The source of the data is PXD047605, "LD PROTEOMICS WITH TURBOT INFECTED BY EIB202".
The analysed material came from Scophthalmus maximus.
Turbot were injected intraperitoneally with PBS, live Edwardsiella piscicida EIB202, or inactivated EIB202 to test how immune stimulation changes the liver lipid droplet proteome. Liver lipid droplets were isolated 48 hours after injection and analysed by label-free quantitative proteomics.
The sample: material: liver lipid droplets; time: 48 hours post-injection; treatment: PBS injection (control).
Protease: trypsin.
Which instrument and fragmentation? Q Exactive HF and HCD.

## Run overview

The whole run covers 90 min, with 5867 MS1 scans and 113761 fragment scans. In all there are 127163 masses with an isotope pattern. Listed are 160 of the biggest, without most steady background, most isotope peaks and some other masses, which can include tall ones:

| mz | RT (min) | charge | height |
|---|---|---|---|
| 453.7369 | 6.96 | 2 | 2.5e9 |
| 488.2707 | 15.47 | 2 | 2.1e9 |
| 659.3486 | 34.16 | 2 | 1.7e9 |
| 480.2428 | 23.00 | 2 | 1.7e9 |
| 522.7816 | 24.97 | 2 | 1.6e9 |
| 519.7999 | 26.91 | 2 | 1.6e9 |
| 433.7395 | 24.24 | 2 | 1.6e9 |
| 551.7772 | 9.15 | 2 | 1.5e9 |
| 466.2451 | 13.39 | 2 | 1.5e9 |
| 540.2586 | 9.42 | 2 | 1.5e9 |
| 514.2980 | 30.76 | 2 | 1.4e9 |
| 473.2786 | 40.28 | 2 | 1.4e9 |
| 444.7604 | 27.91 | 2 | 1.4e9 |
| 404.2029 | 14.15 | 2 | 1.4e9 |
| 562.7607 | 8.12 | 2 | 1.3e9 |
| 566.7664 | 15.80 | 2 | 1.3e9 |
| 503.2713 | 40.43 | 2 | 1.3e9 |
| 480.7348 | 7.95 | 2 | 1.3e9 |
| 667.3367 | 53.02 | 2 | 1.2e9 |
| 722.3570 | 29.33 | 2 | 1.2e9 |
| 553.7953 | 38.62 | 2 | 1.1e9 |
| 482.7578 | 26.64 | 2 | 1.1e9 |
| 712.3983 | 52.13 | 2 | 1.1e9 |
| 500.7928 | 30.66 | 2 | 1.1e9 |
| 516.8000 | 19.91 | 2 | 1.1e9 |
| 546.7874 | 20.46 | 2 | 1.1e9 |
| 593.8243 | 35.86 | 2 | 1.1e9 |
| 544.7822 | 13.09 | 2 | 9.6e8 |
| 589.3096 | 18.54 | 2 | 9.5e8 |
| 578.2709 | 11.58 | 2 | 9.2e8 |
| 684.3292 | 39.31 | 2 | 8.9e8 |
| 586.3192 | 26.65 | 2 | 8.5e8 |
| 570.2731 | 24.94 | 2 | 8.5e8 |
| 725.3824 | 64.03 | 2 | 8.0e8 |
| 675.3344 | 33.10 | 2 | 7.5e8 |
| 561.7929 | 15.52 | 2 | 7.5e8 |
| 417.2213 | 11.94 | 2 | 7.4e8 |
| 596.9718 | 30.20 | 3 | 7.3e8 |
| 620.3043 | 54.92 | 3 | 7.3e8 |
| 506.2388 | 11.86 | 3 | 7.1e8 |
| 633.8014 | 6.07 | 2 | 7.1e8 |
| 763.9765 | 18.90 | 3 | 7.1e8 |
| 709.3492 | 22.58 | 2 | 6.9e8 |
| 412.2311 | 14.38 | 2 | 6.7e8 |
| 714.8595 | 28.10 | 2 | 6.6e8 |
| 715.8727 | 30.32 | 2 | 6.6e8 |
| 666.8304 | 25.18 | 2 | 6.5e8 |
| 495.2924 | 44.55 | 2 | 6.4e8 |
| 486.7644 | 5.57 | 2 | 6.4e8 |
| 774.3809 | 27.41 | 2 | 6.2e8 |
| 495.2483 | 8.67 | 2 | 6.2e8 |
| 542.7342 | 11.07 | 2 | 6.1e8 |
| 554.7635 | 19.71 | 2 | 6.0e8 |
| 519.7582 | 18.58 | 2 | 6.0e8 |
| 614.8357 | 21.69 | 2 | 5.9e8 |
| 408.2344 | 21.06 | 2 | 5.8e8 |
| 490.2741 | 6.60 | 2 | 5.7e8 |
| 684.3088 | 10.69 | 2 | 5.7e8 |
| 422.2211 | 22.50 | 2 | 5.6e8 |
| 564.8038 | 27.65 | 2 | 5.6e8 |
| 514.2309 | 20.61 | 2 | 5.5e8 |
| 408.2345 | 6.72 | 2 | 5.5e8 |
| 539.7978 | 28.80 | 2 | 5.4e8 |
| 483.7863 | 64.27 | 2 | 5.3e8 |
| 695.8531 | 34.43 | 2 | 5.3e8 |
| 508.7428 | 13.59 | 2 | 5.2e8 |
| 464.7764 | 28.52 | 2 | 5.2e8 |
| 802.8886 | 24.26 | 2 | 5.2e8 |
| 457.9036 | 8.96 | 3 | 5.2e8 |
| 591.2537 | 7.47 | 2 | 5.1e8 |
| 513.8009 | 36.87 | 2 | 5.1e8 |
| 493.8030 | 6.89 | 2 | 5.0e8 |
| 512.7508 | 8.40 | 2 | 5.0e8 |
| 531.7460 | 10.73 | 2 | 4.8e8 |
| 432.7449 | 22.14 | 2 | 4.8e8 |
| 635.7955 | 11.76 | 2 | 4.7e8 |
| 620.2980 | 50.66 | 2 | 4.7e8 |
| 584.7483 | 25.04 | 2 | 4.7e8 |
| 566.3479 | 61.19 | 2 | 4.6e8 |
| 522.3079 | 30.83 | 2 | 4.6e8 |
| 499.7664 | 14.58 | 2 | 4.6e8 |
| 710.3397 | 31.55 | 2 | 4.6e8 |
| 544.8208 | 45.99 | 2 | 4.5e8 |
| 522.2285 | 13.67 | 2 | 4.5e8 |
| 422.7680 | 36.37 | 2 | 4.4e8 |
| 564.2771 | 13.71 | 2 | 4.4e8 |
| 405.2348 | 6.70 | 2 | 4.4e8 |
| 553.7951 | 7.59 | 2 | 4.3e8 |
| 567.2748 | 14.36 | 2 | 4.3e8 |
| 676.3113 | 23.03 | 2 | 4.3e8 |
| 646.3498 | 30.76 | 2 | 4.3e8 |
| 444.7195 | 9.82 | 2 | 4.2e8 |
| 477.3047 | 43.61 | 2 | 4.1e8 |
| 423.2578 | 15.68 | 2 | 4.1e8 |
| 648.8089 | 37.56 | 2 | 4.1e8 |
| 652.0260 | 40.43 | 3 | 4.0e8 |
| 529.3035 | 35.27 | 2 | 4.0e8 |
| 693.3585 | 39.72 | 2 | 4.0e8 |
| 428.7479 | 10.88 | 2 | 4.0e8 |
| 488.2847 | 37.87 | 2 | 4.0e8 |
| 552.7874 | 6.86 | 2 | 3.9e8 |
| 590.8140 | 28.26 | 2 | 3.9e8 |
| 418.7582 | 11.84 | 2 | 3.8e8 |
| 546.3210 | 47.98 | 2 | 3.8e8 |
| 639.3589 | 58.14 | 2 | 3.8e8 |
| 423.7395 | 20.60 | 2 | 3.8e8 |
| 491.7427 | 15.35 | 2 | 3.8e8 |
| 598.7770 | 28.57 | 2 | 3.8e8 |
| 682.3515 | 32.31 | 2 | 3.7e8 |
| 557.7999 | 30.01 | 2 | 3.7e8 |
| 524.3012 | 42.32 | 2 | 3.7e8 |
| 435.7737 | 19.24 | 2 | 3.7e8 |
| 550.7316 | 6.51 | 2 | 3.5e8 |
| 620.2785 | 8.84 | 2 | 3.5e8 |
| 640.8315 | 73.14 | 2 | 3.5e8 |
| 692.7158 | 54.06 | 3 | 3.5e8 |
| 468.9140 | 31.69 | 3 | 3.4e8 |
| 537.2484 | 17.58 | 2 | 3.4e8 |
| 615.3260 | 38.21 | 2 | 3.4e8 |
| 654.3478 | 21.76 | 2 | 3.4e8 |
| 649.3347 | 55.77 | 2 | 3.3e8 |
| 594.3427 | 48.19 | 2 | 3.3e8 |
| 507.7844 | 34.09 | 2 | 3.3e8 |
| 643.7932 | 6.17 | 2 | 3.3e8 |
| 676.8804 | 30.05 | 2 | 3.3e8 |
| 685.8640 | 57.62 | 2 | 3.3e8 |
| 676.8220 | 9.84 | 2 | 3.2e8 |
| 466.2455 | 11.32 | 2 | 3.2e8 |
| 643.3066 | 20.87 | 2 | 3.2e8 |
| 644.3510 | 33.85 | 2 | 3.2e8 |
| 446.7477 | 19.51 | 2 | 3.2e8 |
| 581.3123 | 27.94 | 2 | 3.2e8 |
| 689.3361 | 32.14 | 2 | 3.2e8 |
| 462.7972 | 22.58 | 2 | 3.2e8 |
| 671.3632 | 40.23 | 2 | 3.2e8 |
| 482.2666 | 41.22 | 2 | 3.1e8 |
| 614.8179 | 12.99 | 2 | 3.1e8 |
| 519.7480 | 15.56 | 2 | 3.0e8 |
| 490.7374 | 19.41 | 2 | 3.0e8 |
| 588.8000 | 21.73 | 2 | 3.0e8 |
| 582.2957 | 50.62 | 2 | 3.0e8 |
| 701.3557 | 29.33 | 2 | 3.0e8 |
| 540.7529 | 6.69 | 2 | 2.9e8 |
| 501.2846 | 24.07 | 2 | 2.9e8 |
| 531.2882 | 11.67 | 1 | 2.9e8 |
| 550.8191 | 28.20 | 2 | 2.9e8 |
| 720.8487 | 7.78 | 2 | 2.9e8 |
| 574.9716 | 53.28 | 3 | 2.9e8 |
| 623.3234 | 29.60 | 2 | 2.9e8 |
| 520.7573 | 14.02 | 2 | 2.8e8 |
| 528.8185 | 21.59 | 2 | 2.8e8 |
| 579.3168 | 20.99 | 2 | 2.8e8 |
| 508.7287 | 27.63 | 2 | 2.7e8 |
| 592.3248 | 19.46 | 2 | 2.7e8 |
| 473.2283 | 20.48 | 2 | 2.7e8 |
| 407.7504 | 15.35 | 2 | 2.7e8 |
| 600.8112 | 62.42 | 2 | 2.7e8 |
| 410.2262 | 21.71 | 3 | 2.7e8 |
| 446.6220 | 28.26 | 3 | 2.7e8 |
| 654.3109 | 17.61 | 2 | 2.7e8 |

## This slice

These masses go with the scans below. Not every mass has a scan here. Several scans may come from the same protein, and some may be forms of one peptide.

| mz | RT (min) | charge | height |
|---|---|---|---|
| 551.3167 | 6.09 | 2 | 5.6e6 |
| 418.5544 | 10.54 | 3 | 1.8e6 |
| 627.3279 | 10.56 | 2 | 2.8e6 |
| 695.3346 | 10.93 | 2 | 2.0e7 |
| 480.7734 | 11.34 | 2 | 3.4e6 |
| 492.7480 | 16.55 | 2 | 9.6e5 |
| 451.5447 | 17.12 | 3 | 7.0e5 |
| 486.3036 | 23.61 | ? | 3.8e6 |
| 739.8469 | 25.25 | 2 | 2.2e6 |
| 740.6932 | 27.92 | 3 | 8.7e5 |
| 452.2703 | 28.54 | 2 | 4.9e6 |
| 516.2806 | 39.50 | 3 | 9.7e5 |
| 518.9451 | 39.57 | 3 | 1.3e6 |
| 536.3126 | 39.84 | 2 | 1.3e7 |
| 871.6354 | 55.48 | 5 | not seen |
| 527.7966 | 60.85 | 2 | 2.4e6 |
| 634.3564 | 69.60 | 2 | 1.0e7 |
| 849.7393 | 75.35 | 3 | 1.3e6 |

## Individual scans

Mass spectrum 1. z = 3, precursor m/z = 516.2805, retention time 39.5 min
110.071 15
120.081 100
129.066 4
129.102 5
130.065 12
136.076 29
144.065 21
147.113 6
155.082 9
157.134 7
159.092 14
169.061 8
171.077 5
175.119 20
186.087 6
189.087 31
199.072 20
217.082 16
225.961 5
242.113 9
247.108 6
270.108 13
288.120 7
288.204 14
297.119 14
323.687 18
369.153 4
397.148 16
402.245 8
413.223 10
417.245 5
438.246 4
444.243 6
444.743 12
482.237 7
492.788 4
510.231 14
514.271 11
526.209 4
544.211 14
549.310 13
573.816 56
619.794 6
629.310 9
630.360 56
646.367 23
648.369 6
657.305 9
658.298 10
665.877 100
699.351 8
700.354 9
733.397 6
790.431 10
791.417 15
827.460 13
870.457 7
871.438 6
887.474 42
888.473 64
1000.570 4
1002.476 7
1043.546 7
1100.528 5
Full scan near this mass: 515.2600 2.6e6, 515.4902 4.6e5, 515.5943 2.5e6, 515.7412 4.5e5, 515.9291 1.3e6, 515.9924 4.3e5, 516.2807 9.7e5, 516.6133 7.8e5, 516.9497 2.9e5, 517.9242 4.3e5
Peptide matches:
#1 DTALYRPALEELR (99%)
Assignments: imm. Y = 136.08 | y1 = 175.12 | a2 = 189.09 | b2-H2O = 199.07 | b2 = 217.08 | b3-H2O = 270.11 | b3 = 288.12 | y2 = 288.20 | y3 = 417.25 | y9++ = 573.82 | y10++ = 630.36 | y11++ = 665.88 | y7 = 827.46 | b8-H2O = 870.46 | b8-NH3 = 871.44
Probable second peptide in the scan: EGQYGSSLHVWDWTTHR (4+), giving y3 = 413.22 | y4 = 514.27 | y5 = 700.35 | y8 = 1100.53

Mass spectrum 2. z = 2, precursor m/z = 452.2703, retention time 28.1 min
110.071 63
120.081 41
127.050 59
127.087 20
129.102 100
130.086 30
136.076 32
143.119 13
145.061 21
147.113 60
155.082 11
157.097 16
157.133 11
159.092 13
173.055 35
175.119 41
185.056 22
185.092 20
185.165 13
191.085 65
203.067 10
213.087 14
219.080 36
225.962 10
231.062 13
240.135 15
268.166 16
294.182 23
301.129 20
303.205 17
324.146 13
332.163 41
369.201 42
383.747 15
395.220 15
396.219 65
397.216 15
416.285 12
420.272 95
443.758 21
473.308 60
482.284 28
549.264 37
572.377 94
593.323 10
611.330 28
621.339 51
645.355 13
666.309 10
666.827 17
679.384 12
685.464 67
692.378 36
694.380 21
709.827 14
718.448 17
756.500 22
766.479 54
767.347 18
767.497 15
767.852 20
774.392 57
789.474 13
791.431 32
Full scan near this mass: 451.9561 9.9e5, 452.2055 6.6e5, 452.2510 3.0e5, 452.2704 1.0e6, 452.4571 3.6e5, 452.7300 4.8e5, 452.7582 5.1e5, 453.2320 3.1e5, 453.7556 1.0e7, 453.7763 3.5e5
Peptide matches:
#1 M(+15.99)ALVGLGVK (99%)
Assignments: y1-H2O = 129.10 | y1-NH3 = 130.09 | y1 = 147.11 | b2-CH4SO = 155.08 | a2 = 191.09 | b2 = 219.08 | b3-CH4SO = 268.17 | y3 = 303.21 | b3 = 332.16 | y4 = 416.29 | precursor-CH4SO++ = 420.27 | precursor-NH3++ = 443.76 | y5 = 473.31 | y6 = 572.38 | y7 = 685.46 | y8 = 756.50
Probable second peptide in the scan: VGDDSAYHWYELGHR (4+), giving b2 = 157.10 | y1 = 175.12 | y3 = 369.20 | y4 = 482.28 | y5 = 611.33 | y6 = 774.39

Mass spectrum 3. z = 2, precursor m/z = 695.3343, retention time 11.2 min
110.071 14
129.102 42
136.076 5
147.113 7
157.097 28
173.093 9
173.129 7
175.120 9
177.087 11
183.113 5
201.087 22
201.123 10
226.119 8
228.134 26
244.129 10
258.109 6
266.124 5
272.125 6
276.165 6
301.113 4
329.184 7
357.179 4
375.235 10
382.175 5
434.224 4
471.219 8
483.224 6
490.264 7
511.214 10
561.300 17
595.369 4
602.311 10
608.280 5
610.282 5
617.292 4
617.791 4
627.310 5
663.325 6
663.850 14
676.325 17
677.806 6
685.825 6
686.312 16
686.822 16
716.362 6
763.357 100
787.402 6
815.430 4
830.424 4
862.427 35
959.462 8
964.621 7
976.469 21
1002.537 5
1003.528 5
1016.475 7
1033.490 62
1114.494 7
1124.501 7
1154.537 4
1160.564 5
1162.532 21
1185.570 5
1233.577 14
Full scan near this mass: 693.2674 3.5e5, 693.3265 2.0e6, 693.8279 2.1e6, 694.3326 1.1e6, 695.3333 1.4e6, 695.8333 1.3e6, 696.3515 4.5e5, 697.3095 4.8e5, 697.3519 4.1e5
Peptide matches:
#1 GVAEGNVSDADVTR (99%)
Assignments: a2 = 129.10 | b2 = 157.10 | AE-CO internal = 173.09 | VT-CO internal = 173.13 | y1 = 175.12 | VT-H2O internal = 183.11 | AE internal = 201.09 | VT internal = 201.12 | b3 = 228.13 | AEG internal = 258.11 | y2 = 276.17 | EGN internal = 301.11 | a4 = 329.18 | b4 = 357.18 | y3 = 375.24 | y4 = 490.26 | b6-NH3 = 511.21 | y5 = 561.30 | y12-H2O++ = 608.28 | b7-NH3 = 610.28 | y12++ = 617.29 | y12++ isotope = 617.79 | b7 = 627.31 | y6 = 676.33 | precursor-NH3++ = 686.82 | y7 = 763.36 | y8 = 862.43 | y9 = 976.47 | y10 = 1033.49 | b12 = 1114.49 | y11 = 1162.53 | y12 = 1233.58

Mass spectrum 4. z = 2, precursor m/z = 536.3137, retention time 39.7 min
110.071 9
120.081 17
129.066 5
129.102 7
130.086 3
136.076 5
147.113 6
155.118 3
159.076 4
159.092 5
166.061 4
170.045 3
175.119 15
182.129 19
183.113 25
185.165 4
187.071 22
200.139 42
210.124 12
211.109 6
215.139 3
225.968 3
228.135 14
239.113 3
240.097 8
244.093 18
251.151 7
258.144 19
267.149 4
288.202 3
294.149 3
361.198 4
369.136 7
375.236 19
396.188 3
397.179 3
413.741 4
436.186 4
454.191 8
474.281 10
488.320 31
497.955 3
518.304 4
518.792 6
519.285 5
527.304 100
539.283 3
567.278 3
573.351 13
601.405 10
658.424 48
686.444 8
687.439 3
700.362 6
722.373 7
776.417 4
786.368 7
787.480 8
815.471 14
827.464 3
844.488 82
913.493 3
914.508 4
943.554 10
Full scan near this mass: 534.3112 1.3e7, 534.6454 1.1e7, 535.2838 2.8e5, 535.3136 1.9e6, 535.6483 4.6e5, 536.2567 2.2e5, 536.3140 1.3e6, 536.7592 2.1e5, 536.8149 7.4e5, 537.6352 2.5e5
Peptide matches:
#1 QVGEGLLSIR (99%)
Assignments: GE-CO internal = 159.08 | y1 = 175.12 | GE internal = 187.07 | a2 = 200.14 | b2-H2O = 210.12 | b2-NH3 = 211.11 | b2 = 228.14 | GEG internal = 244.09 | b3-H2O = 267.15 | y2 = 288.20 | y3 = 375.24 | b4-H2O = 396.19 | y8-H2O++ = 413.74 | b5-NH3 = 454.19 | y4 = 488.32 | precursor-H2O++ = 527.30 | b6-NH3 = 567.28 | y5 = 601.41 | y6 = 658.42 | y8-NH3 = 827.46 | y8 = 844.49 | y9 = 943.55

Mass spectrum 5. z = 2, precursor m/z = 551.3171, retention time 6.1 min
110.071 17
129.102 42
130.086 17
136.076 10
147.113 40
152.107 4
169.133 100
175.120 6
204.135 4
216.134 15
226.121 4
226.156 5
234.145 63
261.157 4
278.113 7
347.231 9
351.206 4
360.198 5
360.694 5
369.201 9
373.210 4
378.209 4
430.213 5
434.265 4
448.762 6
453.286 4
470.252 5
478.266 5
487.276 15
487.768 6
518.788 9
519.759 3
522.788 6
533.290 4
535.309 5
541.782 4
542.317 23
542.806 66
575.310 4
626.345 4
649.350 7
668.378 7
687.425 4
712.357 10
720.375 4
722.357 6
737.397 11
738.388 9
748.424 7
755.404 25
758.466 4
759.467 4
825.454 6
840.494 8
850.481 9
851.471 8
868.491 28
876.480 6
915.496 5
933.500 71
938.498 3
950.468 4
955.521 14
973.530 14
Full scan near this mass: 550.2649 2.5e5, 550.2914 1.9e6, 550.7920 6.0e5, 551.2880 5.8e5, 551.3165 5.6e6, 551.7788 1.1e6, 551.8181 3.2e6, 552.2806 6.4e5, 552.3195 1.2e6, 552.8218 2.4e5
Peptide matches:
#1 KGPTIEELSK (40%)
#2 none of these (60%)
Assignments: y1-H2O = 129.10 | y1-NH3 = 130.09 | y1 = 147.11 | y2-H2O = 216.13 | y2 = 234.15 | y3 = 347.23 | b7-H2O++ = 369.20 | b7++ = 378.21 | b9++ = 478.27 | y9++ = 487.28 | precursor-H2O++ = 542.32 | precursor-NH3++ = 542.81 | b6 = 626.35 | b7-H2O = 737.40 | b7-NH3 = 738.39 | b7 = 755.40 | a8 = 840.49 | b8-H2O = 850.48 | b8-NH3 = 851.47 | b8 = 868.49 | b9-NH3 = 938.50 | b9 = 955.52 | y9 = 973.53

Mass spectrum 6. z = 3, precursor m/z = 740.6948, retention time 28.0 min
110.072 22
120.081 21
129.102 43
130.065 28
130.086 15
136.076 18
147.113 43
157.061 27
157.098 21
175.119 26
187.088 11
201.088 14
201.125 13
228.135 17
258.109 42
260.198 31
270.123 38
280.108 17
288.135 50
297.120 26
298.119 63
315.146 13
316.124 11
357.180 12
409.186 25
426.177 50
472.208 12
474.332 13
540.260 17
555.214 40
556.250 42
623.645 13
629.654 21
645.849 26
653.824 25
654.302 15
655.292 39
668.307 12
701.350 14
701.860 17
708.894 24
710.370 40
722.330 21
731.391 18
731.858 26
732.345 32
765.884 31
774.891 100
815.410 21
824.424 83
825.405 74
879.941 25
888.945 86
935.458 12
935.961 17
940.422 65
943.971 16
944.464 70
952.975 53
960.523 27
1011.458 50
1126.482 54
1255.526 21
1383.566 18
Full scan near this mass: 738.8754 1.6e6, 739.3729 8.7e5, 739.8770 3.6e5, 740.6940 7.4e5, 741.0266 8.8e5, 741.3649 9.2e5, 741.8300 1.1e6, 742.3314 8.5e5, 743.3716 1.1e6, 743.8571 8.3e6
Peptide matches:
#1 EWQEVEESDKTQQETLLK (99%)
Assignments: y1-H2O = 129.10 | y1-NH3 = 130.09 | y1 = 147.11 | QE internal = 258.11 | y2 = 260.20 | a2 = 288.14 | b2-H2O = 298.12 | WQ internal = 315.15 | b2 = 316.12 | QEV internal = 357.18 | b3-H2O = 426.18 | y4 = 474.33 | b4-H2O = 555.21 | y11++ = 645.85 | y12-NH3++ = 701.86 | y12++ = 710.37 | y13-H2O++ = 765.88 | y13++ = 774.89 | y14-H2O++ = 815.41 | y14++ = 824.42 | y15-H2O++ = 879.94 | y15++ = 888.95 | y16-H2O++ = 943.97 | y16-NH3++ = 944.46 | y16++ = 952.98 | y8 = 960.52

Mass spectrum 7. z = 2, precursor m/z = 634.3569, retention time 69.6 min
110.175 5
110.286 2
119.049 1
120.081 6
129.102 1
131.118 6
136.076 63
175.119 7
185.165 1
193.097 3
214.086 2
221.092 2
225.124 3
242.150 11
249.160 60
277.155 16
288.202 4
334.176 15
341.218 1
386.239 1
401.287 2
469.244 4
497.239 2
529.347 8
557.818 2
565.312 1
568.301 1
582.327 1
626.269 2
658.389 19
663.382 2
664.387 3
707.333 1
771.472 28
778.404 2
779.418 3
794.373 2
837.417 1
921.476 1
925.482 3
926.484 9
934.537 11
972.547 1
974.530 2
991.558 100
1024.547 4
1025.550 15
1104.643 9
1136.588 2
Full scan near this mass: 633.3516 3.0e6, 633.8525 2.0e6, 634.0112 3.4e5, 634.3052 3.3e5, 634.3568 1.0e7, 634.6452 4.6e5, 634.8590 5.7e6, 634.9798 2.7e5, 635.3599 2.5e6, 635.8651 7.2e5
Peptide matches:
#1 YLGYLEQLLR (99%)
Assignments: imm. Y = 136.08 | y1 = 175.12 | GY-CO internal = 193.10 | GY internal = 221.09 | QL internal = 242.15 | a2 = 249.16 | b2 = 277.16 | y2 = 288.20 | b3 = 334.18 | y6++ = 386.24 | y3 = 401.29 | a4 = 469.24 | b4 = 497.24 | y4 = 529.35 | y5 = 658.39 | y6 = 771.47 | y7 = 934.54 | y8-NH3 = 974.53 | y8 = 991.56 | y9 = 1104.64

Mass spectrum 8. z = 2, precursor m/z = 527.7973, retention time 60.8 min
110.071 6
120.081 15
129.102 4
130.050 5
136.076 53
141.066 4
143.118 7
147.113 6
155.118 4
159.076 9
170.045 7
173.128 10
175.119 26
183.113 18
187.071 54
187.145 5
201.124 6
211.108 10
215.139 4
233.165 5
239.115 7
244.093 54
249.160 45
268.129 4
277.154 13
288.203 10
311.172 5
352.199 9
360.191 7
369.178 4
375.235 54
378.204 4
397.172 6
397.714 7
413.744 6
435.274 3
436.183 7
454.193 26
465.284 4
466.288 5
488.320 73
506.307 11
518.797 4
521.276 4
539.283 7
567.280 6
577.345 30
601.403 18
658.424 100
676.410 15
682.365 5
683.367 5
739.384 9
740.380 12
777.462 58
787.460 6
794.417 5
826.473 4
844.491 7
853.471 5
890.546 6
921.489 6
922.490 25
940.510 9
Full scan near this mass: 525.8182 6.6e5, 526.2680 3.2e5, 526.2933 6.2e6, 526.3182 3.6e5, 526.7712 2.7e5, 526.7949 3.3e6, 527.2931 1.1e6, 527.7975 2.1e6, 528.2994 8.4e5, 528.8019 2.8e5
Relative to scan 4, this peptide measures about 17.03 Da lighter. The peaks in common include scan 4's y1, y2, y3, y4, y5, y6 and y8. Shifted by that mass: scan 4's b2 to 211.11.
Peptide matches:
#1 (-17.03)-QVGEGLLSIR (99%)
Assignments: GE-CO internal = 159.08 | LS-CO internal = 173.13 | y1 = 175.12 | a2 = 183.11 | GE internal = 187.07 | LS internal = 201.12 | b2 = 211.11 | GEG internal = 244.09 | b3 = 268.13 | y2 = 288.20 | a4 = 369.18 | y3 = 375.24 | b4 = 397.17 | y8-H2O++ = 413.74 | b5-H2O = 436.18 | b5 = 454.19 | y4 = 488.32 | precursor-H2O++ = 518.80 | a6 = 539.28 | b6 = 567.28 | y5 = 601.40 | y6 = 658.42 | y7 = 787.46 | y8-H2O = 826.47 | y8 = 844.49
Probable second peptide in the scan: YLTVAAIFR (2+), giving b2 = 277.15 | b3 = 378.20 | y3 = 435.27 | y4 = 506.31 | y5 = 577.35 | y6 = 676.41 | y7 = 777.46 | y8 = 890.55

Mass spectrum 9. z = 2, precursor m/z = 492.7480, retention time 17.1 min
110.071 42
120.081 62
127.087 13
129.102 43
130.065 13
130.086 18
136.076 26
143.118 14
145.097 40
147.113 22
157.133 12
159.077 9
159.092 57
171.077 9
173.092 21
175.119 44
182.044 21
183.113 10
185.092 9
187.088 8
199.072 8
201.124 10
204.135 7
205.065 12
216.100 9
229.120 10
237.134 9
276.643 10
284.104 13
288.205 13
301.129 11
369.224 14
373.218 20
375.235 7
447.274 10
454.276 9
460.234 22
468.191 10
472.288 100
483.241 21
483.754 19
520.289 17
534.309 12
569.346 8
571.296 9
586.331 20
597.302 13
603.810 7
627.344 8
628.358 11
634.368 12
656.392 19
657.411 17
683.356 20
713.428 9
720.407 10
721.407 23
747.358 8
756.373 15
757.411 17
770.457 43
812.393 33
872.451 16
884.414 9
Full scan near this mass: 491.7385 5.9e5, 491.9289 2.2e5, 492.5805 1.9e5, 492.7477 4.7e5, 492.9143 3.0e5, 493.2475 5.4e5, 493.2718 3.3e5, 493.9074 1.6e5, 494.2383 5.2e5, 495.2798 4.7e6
Peptide matches:
#1 TAEYFPTR (70%)
#2 none of these (30%)
Assignments: imm. F = 120.08 | imm. Y = 136.08 | a2 = 145.10 | b2 = 173.09 | y1 = 175.12 | y3 = 373.22 | y4 = 520.29 | y5 = 683.36 | y6 = 812.39

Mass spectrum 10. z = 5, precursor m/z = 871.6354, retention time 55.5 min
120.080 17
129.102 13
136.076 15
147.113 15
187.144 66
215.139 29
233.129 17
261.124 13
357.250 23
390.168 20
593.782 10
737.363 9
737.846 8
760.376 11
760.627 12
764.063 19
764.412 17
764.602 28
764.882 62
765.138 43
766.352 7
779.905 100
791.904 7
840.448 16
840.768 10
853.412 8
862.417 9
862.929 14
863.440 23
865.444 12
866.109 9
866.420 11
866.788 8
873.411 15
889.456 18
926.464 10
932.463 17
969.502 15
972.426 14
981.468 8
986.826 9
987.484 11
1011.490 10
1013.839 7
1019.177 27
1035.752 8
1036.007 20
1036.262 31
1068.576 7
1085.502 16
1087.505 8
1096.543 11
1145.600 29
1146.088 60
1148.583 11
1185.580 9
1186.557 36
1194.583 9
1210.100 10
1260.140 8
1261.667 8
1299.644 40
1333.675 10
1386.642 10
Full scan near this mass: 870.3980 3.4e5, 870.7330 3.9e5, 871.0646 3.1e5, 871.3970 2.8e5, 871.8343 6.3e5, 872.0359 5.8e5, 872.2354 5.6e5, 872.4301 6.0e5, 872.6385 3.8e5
Peptide matches:
#1 TIVC(+57.02)YHPTVDIPYEFTQPIERPDPTTNTVETHDQVLK (90%)
Assignments: imm. F = 120.08 | y1-H2O = 129.10 | imm. Y = 136.08 | y1 = 147.11 | a2 = 187.14 | b2 = 215.14 | PYE internal = 390.17 | b10++ = 593.78 | y20+++ = 764.06 | y14++ = 791.90 | y7 = 840.45 | b7-H2O = 853.41 | y23+++ = 889.46 | y24+++ = 932.46 | y8 = 969.50 | y25+++ = 986.83 | y26+++ = 1019.18 | y9 = 1068.58 | y20++ = 1145.60 | b10 = 1186.56 | y22++ = 1260.14 | b11 = 1299.64 | y23++ = 1333.68

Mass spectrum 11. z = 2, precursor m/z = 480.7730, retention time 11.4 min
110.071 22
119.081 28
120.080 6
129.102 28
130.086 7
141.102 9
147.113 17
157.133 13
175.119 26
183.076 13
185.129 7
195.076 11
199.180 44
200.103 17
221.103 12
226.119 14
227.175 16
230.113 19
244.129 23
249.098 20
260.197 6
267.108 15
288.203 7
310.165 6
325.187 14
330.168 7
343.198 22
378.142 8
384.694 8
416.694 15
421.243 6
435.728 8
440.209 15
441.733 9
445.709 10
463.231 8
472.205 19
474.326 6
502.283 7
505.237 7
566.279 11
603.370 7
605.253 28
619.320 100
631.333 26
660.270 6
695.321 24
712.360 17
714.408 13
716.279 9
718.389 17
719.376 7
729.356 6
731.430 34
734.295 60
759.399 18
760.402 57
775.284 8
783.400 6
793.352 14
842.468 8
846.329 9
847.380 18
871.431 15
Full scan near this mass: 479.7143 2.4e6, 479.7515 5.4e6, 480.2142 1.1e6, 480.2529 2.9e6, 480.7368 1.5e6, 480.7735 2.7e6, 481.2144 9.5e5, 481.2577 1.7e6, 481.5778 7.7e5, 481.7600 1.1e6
Against scan 6, this peptide measures about 1259.53 Da lighter. Recurring here: that scan's y1, y2 and y4.
Peptide matches:
#1 TQQETLLK (90%)
Assignments: y1-H2O = 129.10 | y1-NH3 = 130.09 | y1 = 147.11 | b2 = 230.11 | y2 = 260.20 | y7-H2O++ = 421.24 | y4 = 474.33 | y5 = 603.37 | y6-NH3 = 714.41 | y6 = 731.43 | y7-NH3 = 842.47

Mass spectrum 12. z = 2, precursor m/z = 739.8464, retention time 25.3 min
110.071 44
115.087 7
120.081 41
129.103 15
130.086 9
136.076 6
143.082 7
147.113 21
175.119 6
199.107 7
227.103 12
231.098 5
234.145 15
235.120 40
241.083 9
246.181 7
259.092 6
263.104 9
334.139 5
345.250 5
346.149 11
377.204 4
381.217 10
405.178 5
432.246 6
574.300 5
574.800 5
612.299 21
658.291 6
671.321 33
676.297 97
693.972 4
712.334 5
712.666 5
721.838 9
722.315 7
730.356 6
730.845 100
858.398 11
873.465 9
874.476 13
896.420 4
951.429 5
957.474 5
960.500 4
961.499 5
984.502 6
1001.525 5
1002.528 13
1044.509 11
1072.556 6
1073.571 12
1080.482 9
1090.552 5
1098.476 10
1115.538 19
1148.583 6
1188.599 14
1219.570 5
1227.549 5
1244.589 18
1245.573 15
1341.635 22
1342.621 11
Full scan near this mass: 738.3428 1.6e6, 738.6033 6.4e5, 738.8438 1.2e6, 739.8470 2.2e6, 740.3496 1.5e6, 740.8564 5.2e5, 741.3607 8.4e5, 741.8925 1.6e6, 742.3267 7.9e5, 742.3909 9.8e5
Peptide matches:
#1 HPEASVNFSEFSK (99%)
Assignments: imm. H = 110.07 | imm. F = 120.08 | y1-H2O = 129.10 | y1-NH3 = 130.09 | y1 = 147.11 | PE-CO internal = 199.11 | PE internal = 227.10 | y2 = 234.15 | b2 = 235.12 | b3-H2O = 346.15 | y3 = 381.22 | b12-NH3++ = 658.29 | y12++ = 671.32 | precursor-H2O++ = 730.85 | y7 = 858.40 | b9-H2O = 951.43 | y8 = 957.47 | y9 = 1044.51 | b10-H2O = 1080.48 | b10 = 1098.48 | y10 = 1115.54 | b11-H2O = 1227.55 | y11 = 1244.59 | b11 = 1245.57 | y12 = 1341.64

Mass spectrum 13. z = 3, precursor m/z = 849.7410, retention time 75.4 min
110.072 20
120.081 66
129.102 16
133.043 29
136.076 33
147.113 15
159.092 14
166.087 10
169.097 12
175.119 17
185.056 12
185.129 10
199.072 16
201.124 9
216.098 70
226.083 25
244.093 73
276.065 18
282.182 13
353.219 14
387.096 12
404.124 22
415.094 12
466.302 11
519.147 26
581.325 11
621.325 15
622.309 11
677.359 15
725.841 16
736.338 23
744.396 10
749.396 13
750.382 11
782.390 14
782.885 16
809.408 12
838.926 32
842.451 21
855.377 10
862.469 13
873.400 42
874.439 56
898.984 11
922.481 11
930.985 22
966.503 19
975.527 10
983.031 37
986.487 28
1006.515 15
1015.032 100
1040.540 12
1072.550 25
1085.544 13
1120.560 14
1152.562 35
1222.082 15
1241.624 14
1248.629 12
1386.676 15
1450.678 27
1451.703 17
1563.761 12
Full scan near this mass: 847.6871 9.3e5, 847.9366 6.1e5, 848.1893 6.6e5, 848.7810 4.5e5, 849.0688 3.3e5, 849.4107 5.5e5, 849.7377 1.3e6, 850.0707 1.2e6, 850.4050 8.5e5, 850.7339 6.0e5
Peptide matches:
#1 NEC(+57.02)DPALALLSDYVLHNSNVM(+15.99)R (99%)
Assignments: imm. H = 110.07 | imm. C(cam) = 133.04 | imm. Y = 136.08 | PA internal = 169.10 | y1 = 175.12 | AL internal = 185.13 | LS internal = 201.12 | a2 = 216.10 | b2-H2O = 226.08 | b2 = 244.09 | C(+57.02)D internal = 276.07 | PAL internal = 282.18 | PALA internal = 353.22 | b3-NH3 = 387.10 | b3 = 404.12 | PALAL internal = 466.30 | b4 = 519.15 | y12++ = 725.84 | y6 = 736.34 | y13-CH4SO++ = 750.38 | y13++ = 782.39 | y13++ isotope = 782.89 | y14++ = 838.93 | y7 = 873.40 | y15++ = 874.44 | y16-CH4SO++ = 898.98 | y16-NH3++ = 922.48 | y16++ = 930.99 | y17++ = 966.50 | y18-CH4SO++ = 983.03 | y8 = 986.49 | y18-NH3++ = 1006.52 | y18++ = 1015.03 | y19-CH4SO++ = 1040.54 | y19++ = 1072.55 | y9 = 1085.54 | y20-CH4SO++ = 1120.56 | y20++ = 1152.56 | y10 = 1248.63 | y12-CH4SO = 1386.68 | y12 = 1450.68 | y13 = 1563.76

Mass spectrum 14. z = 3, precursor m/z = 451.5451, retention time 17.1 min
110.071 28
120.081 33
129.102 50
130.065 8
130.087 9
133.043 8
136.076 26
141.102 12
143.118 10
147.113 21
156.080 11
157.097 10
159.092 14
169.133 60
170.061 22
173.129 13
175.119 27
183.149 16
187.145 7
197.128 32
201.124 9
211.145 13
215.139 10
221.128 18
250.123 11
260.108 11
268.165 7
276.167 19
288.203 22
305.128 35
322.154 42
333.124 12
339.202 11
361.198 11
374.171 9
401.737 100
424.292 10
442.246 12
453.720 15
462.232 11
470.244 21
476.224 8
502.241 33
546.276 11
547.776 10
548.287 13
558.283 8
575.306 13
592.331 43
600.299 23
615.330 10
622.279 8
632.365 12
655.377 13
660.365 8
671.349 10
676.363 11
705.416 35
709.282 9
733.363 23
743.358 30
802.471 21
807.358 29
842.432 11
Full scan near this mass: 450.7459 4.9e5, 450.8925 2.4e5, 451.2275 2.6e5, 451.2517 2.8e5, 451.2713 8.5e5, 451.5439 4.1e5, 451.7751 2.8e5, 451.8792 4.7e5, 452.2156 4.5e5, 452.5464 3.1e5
Peptide matches:
#1 WYPVGQYHM(+15.99)R (99%)
Assignments: imm. H = 110.07 | imm. Y = 136.08 | imm. W = 159.09 | y1 = 175.12 | y2-NH3 = 305.13 | y2 = 322.15 | y7++ = 453.72 | y8-CH4SO++ = 470.24 | y8++ = 502.24 | b4 = 546.28 | y4-CH4SO = 558.28 | y4 = 622.28 | y6-CH4SO = 743.36 | y6 = 807.36 | y7-CH4SO = 842.43

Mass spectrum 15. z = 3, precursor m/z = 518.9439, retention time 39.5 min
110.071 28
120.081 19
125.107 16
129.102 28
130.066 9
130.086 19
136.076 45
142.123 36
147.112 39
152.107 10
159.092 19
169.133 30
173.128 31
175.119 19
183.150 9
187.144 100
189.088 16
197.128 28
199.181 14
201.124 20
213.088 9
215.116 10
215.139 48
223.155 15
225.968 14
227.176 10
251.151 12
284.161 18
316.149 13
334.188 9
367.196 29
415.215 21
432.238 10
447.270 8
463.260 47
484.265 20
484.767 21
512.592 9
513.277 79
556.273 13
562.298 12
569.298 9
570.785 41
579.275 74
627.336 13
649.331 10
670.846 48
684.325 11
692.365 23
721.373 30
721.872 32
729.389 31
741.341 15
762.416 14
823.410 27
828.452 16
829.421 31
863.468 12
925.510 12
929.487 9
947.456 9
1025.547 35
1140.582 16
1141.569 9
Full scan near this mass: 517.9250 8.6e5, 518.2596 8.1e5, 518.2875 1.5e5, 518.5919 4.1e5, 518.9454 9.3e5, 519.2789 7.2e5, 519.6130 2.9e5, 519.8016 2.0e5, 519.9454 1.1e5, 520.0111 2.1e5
Peptide matches:
#1 LTSLDPVHIPDGYK (99%)
Assignments: imm. H = 110.07 | y1-H2O = 129.10 | y1-NH3 = 130.09 | imm. Y = 136.08 | y1 = 147.11 | SL-CO internal = 173.13 | a2 = 187.14 | TS internal = 189.09 | b2-H2O = 197.13 | SL internal = 201.12 | DP internal = 213.09 | b2 = 215.14 | HI-CO internal = 223.16 | HI internal = 251.15 | b3-H2O = 284.16 | SLD internal = 316.15 | PVH internal = 334.19 | y3 = 367.20 | y7++ = 415.22 | b8++ = 432.24 | PVHI internal = 447.27 | y9++ = 513.28 | y10++ = 570.79 | y5 = 579.28 | b6 = 627.34 | y12++ = 670.85 | y6 = 692.37 | y13++ = 721.37 | y13++ isotope = 721.87 | y7 = 829.42 | b8 = 863.47 | y9 = 1025.55 | y10 = 1140.58

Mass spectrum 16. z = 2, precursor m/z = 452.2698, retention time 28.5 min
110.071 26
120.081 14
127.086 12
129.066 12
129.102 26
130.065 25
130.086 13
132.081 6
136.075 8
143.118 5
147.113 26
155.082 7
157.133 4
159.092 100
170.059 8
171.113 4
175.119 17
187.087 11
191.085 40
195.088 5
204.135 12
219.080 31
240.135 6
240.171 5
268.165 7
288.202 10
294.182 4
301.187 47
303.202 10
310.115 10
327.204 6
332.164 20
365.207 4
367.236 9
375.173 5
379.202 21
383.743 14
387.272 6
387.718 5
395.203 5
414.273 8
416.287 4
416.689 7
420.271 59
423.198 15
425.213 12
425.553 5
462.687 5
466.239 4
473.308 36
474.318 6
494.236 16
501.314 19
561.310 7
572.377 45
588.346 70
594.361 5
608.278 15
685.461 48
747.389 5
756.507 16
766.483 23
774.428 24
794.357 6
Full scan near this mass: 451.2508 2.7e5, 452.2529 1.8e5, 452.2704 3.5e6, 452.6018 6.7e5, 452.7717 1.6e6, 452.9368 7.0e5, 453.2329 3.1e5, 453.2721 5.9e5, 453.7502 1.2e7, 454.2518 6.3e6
The same precursor as scan 2 and at about the same time. The peaks in common include scan 2's b2, b3, y1, y3, y4, y5, y6 and y7.
Peptide matches:
#1 M(+15.99)ALVGLGVK (99%)
Assignments: y1-H2O = 129.10 | y1-NH3 = 130.09 | y1 = 147.11 | b2-CH4SO = 155.08 | a2 = 191.09 | b2 = 219.08 | b3-CH4SO = 268.17 | y3 = 303.20 | VGLG internal = 327.20 | b3 = 332.16 | b4-CH4SO = 367.24 | y4 = 416.29 | precursor-CH4SO++ = 420.27 | y5 = 473.31 | y6 = 572.38 | b7-CH4SO = 594.36 | y7 = 685.46
Probable second peptide in the scan: HGDLANWM(+15.99)IPGK (3+), giving b2 = 195.09 | y2 = 204.14 | y3 = 301.19 | b3 = 310.12 | y4 = 414.27 | b4 = 423.20 | b5 = 494.24 | y5 = 561.31 | b6 = 608.28 | y6 = 747.39 | b7 = 794.36

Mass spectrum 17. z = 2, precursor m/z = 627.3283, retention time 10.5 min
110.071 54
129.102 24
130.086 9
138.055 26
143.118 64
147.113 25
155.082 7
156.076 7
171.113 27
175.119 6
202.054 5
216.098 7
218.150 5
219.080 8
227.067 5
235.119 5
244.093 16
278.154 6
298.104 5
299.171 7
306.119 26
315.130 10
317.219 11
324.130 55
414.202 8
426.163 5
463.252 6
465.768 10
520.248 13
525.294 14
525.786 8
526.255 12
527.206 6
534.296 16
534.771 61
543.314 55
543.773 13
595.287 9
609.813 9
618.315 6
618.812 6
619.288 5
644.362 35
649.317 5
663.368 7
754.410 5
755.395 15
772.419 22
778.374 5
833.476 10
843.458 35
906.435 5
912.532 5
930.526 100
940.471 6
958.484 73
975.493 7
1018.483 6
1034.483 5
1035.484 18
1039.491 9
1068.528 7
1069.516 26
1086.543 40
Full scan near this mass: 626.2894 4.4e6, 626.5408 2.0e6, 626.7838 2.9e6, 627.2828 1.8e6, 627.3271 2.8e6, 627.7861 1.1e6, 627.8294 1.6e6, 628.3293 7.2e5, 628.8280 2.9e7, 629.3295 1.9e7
Peptide matches:
#1 GEHPGLSIGSTAK (99%)
Assignments: imm. H = 110.07 | y1-H2O = 129.10 | y1-NH3 = 130.09 | y1 = 147.11 | y2 = 218.15 | b3-H2O = 306.12 | b3 = 324.13 | y5 = 463.25 | y10++ = 465.77 | y11-H2O++ = 525.29 | y11-NH3++ = 525.79 | y11++ = 534.30 | precursor-NH3++ = 618.81 | y7 = 663.37 | y9 = 833.48 | y10 = 930.53

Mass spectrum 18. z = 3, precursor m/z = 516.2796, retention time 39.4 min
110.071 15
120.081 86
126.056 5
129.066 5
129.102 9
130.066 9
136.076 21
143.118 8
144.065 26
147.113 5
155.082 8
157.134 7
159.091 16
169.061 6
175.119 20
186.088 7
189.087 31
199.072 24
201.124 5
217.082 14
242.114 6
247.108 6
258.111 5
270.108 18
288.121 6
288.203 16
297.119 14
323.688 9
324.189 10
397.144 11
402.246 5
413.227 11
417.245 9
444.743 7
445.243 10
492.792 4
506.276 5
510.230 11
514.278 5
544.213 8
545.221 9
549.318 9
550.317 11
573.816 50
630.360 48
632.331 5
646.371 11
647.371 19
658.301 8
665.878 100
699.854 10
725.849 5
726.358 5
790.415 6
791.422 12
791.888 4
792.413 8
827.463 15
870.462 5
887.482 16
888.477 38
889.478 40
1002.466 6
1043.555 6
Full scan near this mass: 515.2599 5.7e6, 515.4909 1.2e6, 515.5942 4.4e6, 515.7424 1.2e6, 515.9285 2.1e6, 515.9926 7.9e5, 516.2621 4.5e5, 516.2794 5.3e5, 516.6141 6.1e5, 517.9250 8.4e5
The same precursor as scan 1 and at about the same time. The peaks in common include that scan's b3, y1, y2, y3, y7, y9++, y10++ and y11++.
Peptide matches:
#1 DTALYRPALEELR (99%)
Assignments: imm. Y = 136.08 | y1 = 175.12 | a2 = 189.09 | b2-H2O = 199.07 | b2 = 217.08 | b3-H2O = 270.11 | b3 = 288.12 | y2 = 288.20 | y3 = 417.25 | y9++ = 573.82 | y10++ = 630.36 | y11++ = 665.88 | y7 = 827.46

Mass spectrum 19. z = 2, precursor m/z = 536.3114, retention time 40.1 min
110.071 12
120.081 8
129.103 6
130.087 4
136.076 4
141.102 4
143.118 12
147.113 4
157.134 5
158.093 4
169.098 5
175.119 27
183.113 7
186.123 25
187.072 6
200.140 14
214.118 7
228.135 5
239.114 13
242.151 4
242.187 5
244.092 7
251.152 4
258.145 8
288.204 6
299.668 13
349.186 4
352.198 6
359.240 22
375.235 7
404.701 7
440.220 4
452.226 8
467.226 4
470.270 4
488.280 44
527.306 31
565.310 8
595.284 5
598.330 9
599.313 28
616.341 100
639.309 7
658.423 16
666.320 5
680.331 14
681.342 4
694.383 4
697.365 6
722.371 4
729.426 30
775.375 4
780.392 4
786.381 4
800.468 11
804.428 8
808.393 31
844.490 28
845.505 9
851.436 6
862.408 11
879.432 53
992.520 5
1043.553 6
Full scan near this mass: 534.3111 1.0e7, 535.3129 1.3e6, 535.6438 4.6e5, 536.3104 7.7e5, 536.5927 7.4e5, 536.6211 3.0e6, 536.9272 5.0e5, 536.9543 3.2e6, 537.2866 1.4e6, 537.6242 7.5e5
Same precursor as scan 4 and at about the same time. Recurring here: that scan's b2, y1, y2, y3, y6 and y8.
Peptide matches:
#1 QVGEGLLSIR (99%)
Assignments: y1-NH3 = 158.09 | y1 = 175.12 | a2 = 200.14 | b2 = 228.14 | y2 = 288.20 | y3 = 375.24 | precursor-H2O++ = 527.31 | y6 = 658.42 | y8 = 844.49
Probable second peptide in the scan: NVTHIDQALQEALR (3+), giving b2 = 214.12 | y3 = 359.24 | b4 = 452.23 | y4 = 488.28 | b5 = 565.31 | y5 = 616.34 | y6 = 729.43 | y7 = 800.47 | b7 = 808.39 | b8 = 879.43 | b9 = 992.52 | y9 = 1043.55

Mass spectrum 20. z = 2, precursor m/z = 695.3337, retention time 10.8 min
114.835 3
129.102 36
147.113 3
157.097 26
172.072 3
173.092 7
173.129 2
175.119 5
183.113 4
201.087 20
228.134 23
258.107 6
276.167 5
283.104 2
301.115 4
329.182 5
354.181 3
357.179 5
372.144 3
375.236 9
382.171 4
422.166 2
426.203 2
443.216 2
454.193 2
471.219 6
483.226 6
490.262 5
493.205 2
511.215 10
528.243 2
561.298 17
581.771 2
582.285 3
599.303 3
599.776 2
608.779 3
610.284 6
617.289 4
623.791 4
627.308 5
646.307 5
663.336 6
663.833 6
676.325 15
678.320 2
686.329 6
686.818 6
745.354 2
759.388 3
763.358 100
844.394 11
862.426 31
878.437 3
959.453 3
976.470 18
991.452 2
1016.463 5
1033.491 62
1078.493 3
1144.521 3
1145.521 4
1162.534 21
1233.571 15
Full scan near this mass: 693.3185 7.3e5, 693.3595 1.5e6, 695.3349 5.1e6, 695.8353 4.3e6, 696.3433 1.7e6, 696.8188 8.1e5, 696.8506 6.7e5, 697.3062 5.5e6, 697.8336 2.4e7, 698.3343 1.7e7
Same precursor as scan 3 and at about the same time. Shared peaks include scan 3's y6, y7, y8, y9, y10, y11, y12 and y12++.
Peptide matches:
#1 GVAEGNVSDADVTR (99%)
Assignments: a2 = 129.10 | b2 = 157.10 | GN internal = 172.07 | AE-CO internal = 173.09 | y1 = 175.12 | AE internal = 201.09 | b3 = 228.13 | AEG internal = 258.11 | y2 = 276.17 | EGN-H2O internal = 283.10 | EGN internal = 301.12 | a4 = 329.18 | b4 = 357.18 | y3 = 375.24 | y4 = 490.26 | b6-NH3 = 511.22 | b6 = 528.24 | y5 = 561.30 | y11++ = 581.77 | y12-NH3++ = 608.78 | b7-NH3 = 610.28 | y12++ = 617.29 | b7 = 627.31 | y6 = 676.33 | precursor-H2O++ = 686.33 | precursor-NH3++ = 686.82 | y7-H2O = 745.35 | y7 = 763.36 | y8 = 862.43 | y9 = 976.47 | y10-NH3 = 1016.46 | y10 = 1033.49 | y11-H2O = 1144.52 | y11-H2O isotope = 1145.52 | y11 = 1162.53 | y12 = 1233.57

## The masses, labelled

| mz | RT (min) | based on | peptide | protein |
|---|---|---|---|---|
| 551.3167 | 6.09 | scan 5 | KGPTIEELSK (only a guess) | Anoctamin (A0A6A4SAP9), if the peptide is right |
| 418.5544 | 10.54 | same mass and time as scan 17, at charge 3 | GEHPGLSIGSTAK | High mobility group box 1b (A0A8D2ZYW0) |
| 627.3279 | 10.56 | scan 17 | GEHPGLSIGSTAK | High mobility group box 1b (A0A8D2ZYW0) |
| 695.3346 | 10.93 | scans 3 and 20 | GVAEGNVSDADVTR | Putative cytochrome b-c1 complex subunit 2 mitochondrial-like (A0A2U9CT91) |
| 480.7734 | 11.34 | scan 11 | TQQETLLK | 26S proteasome non-ATPase regulatory subunit 2 (A0A8D3CL11) |
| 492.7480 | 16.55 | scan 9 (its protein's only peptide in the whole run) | TAEYFPTR (uncertain) | URM1, if the peptide is right (rests on one peptide) |
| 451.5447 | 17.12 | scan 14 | WYPVGQYHM(+15.99)R | Anoctamin (A0A6A4SAP9) |
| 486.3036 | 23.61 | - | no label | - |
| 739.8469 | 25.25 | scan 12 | HPEASVNFSEFSK | High mobility group box 1b (A0A8D2ZYW0) |
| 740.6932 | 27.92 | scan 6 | EWQEVEESDKTQQETLLK | 26S proteasome non-ATPase regulatory subunit 2 (A0A8D3CL11) |
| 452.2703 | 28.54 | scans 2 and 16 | M(+15.99)ALVGLGVK | Putative cytochrome b-c1 complex subunit 2 mitochondrial-like (A0A2U9CT91) |
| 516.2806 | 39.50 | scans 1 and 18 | DTALYRPALEELR | 26S proteasome non-ATPase regulatory subunit 2 (A0A8D3CL11) |
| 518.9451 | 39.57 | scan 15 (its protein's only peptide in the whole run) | LTSLDPVHIPDGYK | Prenylcysteine oxidase 1 (A0A6A4SM70) (rests on one peptide) |
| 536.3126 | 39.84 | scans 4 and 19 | QVGEGLLSIR | Putative cytochrome b-c1 complex subunit 2 mitochondrial-like (A0A2U9CT91) |
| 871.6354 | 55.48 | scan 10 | TIVC(+57.02)YHPTVDIPYEFTQPIERPDPTTNTVETHDQVLK | Anoctamin (A0A6A4SAP9) |
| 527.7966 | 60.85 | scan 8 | (-17.03)-QVGEGLLSIR | Putative cytochrome b-c1 complex subunit 2 mitochondrial-like (A0A2U9CT91) |
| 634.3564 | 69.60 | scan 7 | YLGYLEQLLR | CSN1S1 of Bos taurus, a contaminant |
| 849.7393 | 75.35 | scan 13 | NEC(+57.02)DPALALLSDYVLHNSNVM(+15.99)R | 26S proteasome non-ATPase regulatory subunit 2 (A0A8D3CL11) |

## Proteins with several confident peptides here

- Scans 1, 6, 11, 13 and 18: 4 peptides of 26S proteasome non-ATPase regulatory subunit 2 (A0A8D3CL11). These scans cover residues 63-75, 165-182 and 454-475 of its 907 residues.
- Scans 2, 3, 4, 8, 16, 19 and 20: 3 peptides of Putative cytochrome b-c1 complex subunit 2 mitochondrial-like (LOC118288832, A0A2U9CT91). These scans cover residues 224-232, 238-247 and 366-379 of its 459 residues.
- Scans 10 and 14: 2 peptides of Anoctamin (F2P81_018794, A0A6A4SAP9). These scans cover residues 1369-1405 and 1435-1444 of its 1454 residues. Scan 5 may belong here too.
- Scans 12 and 17: 2 peptides of High mobility group box 1b (LOC118299308, A0A8D2ZYW0). These scans cover residues 30-42 and 114-126 of its 199 residues.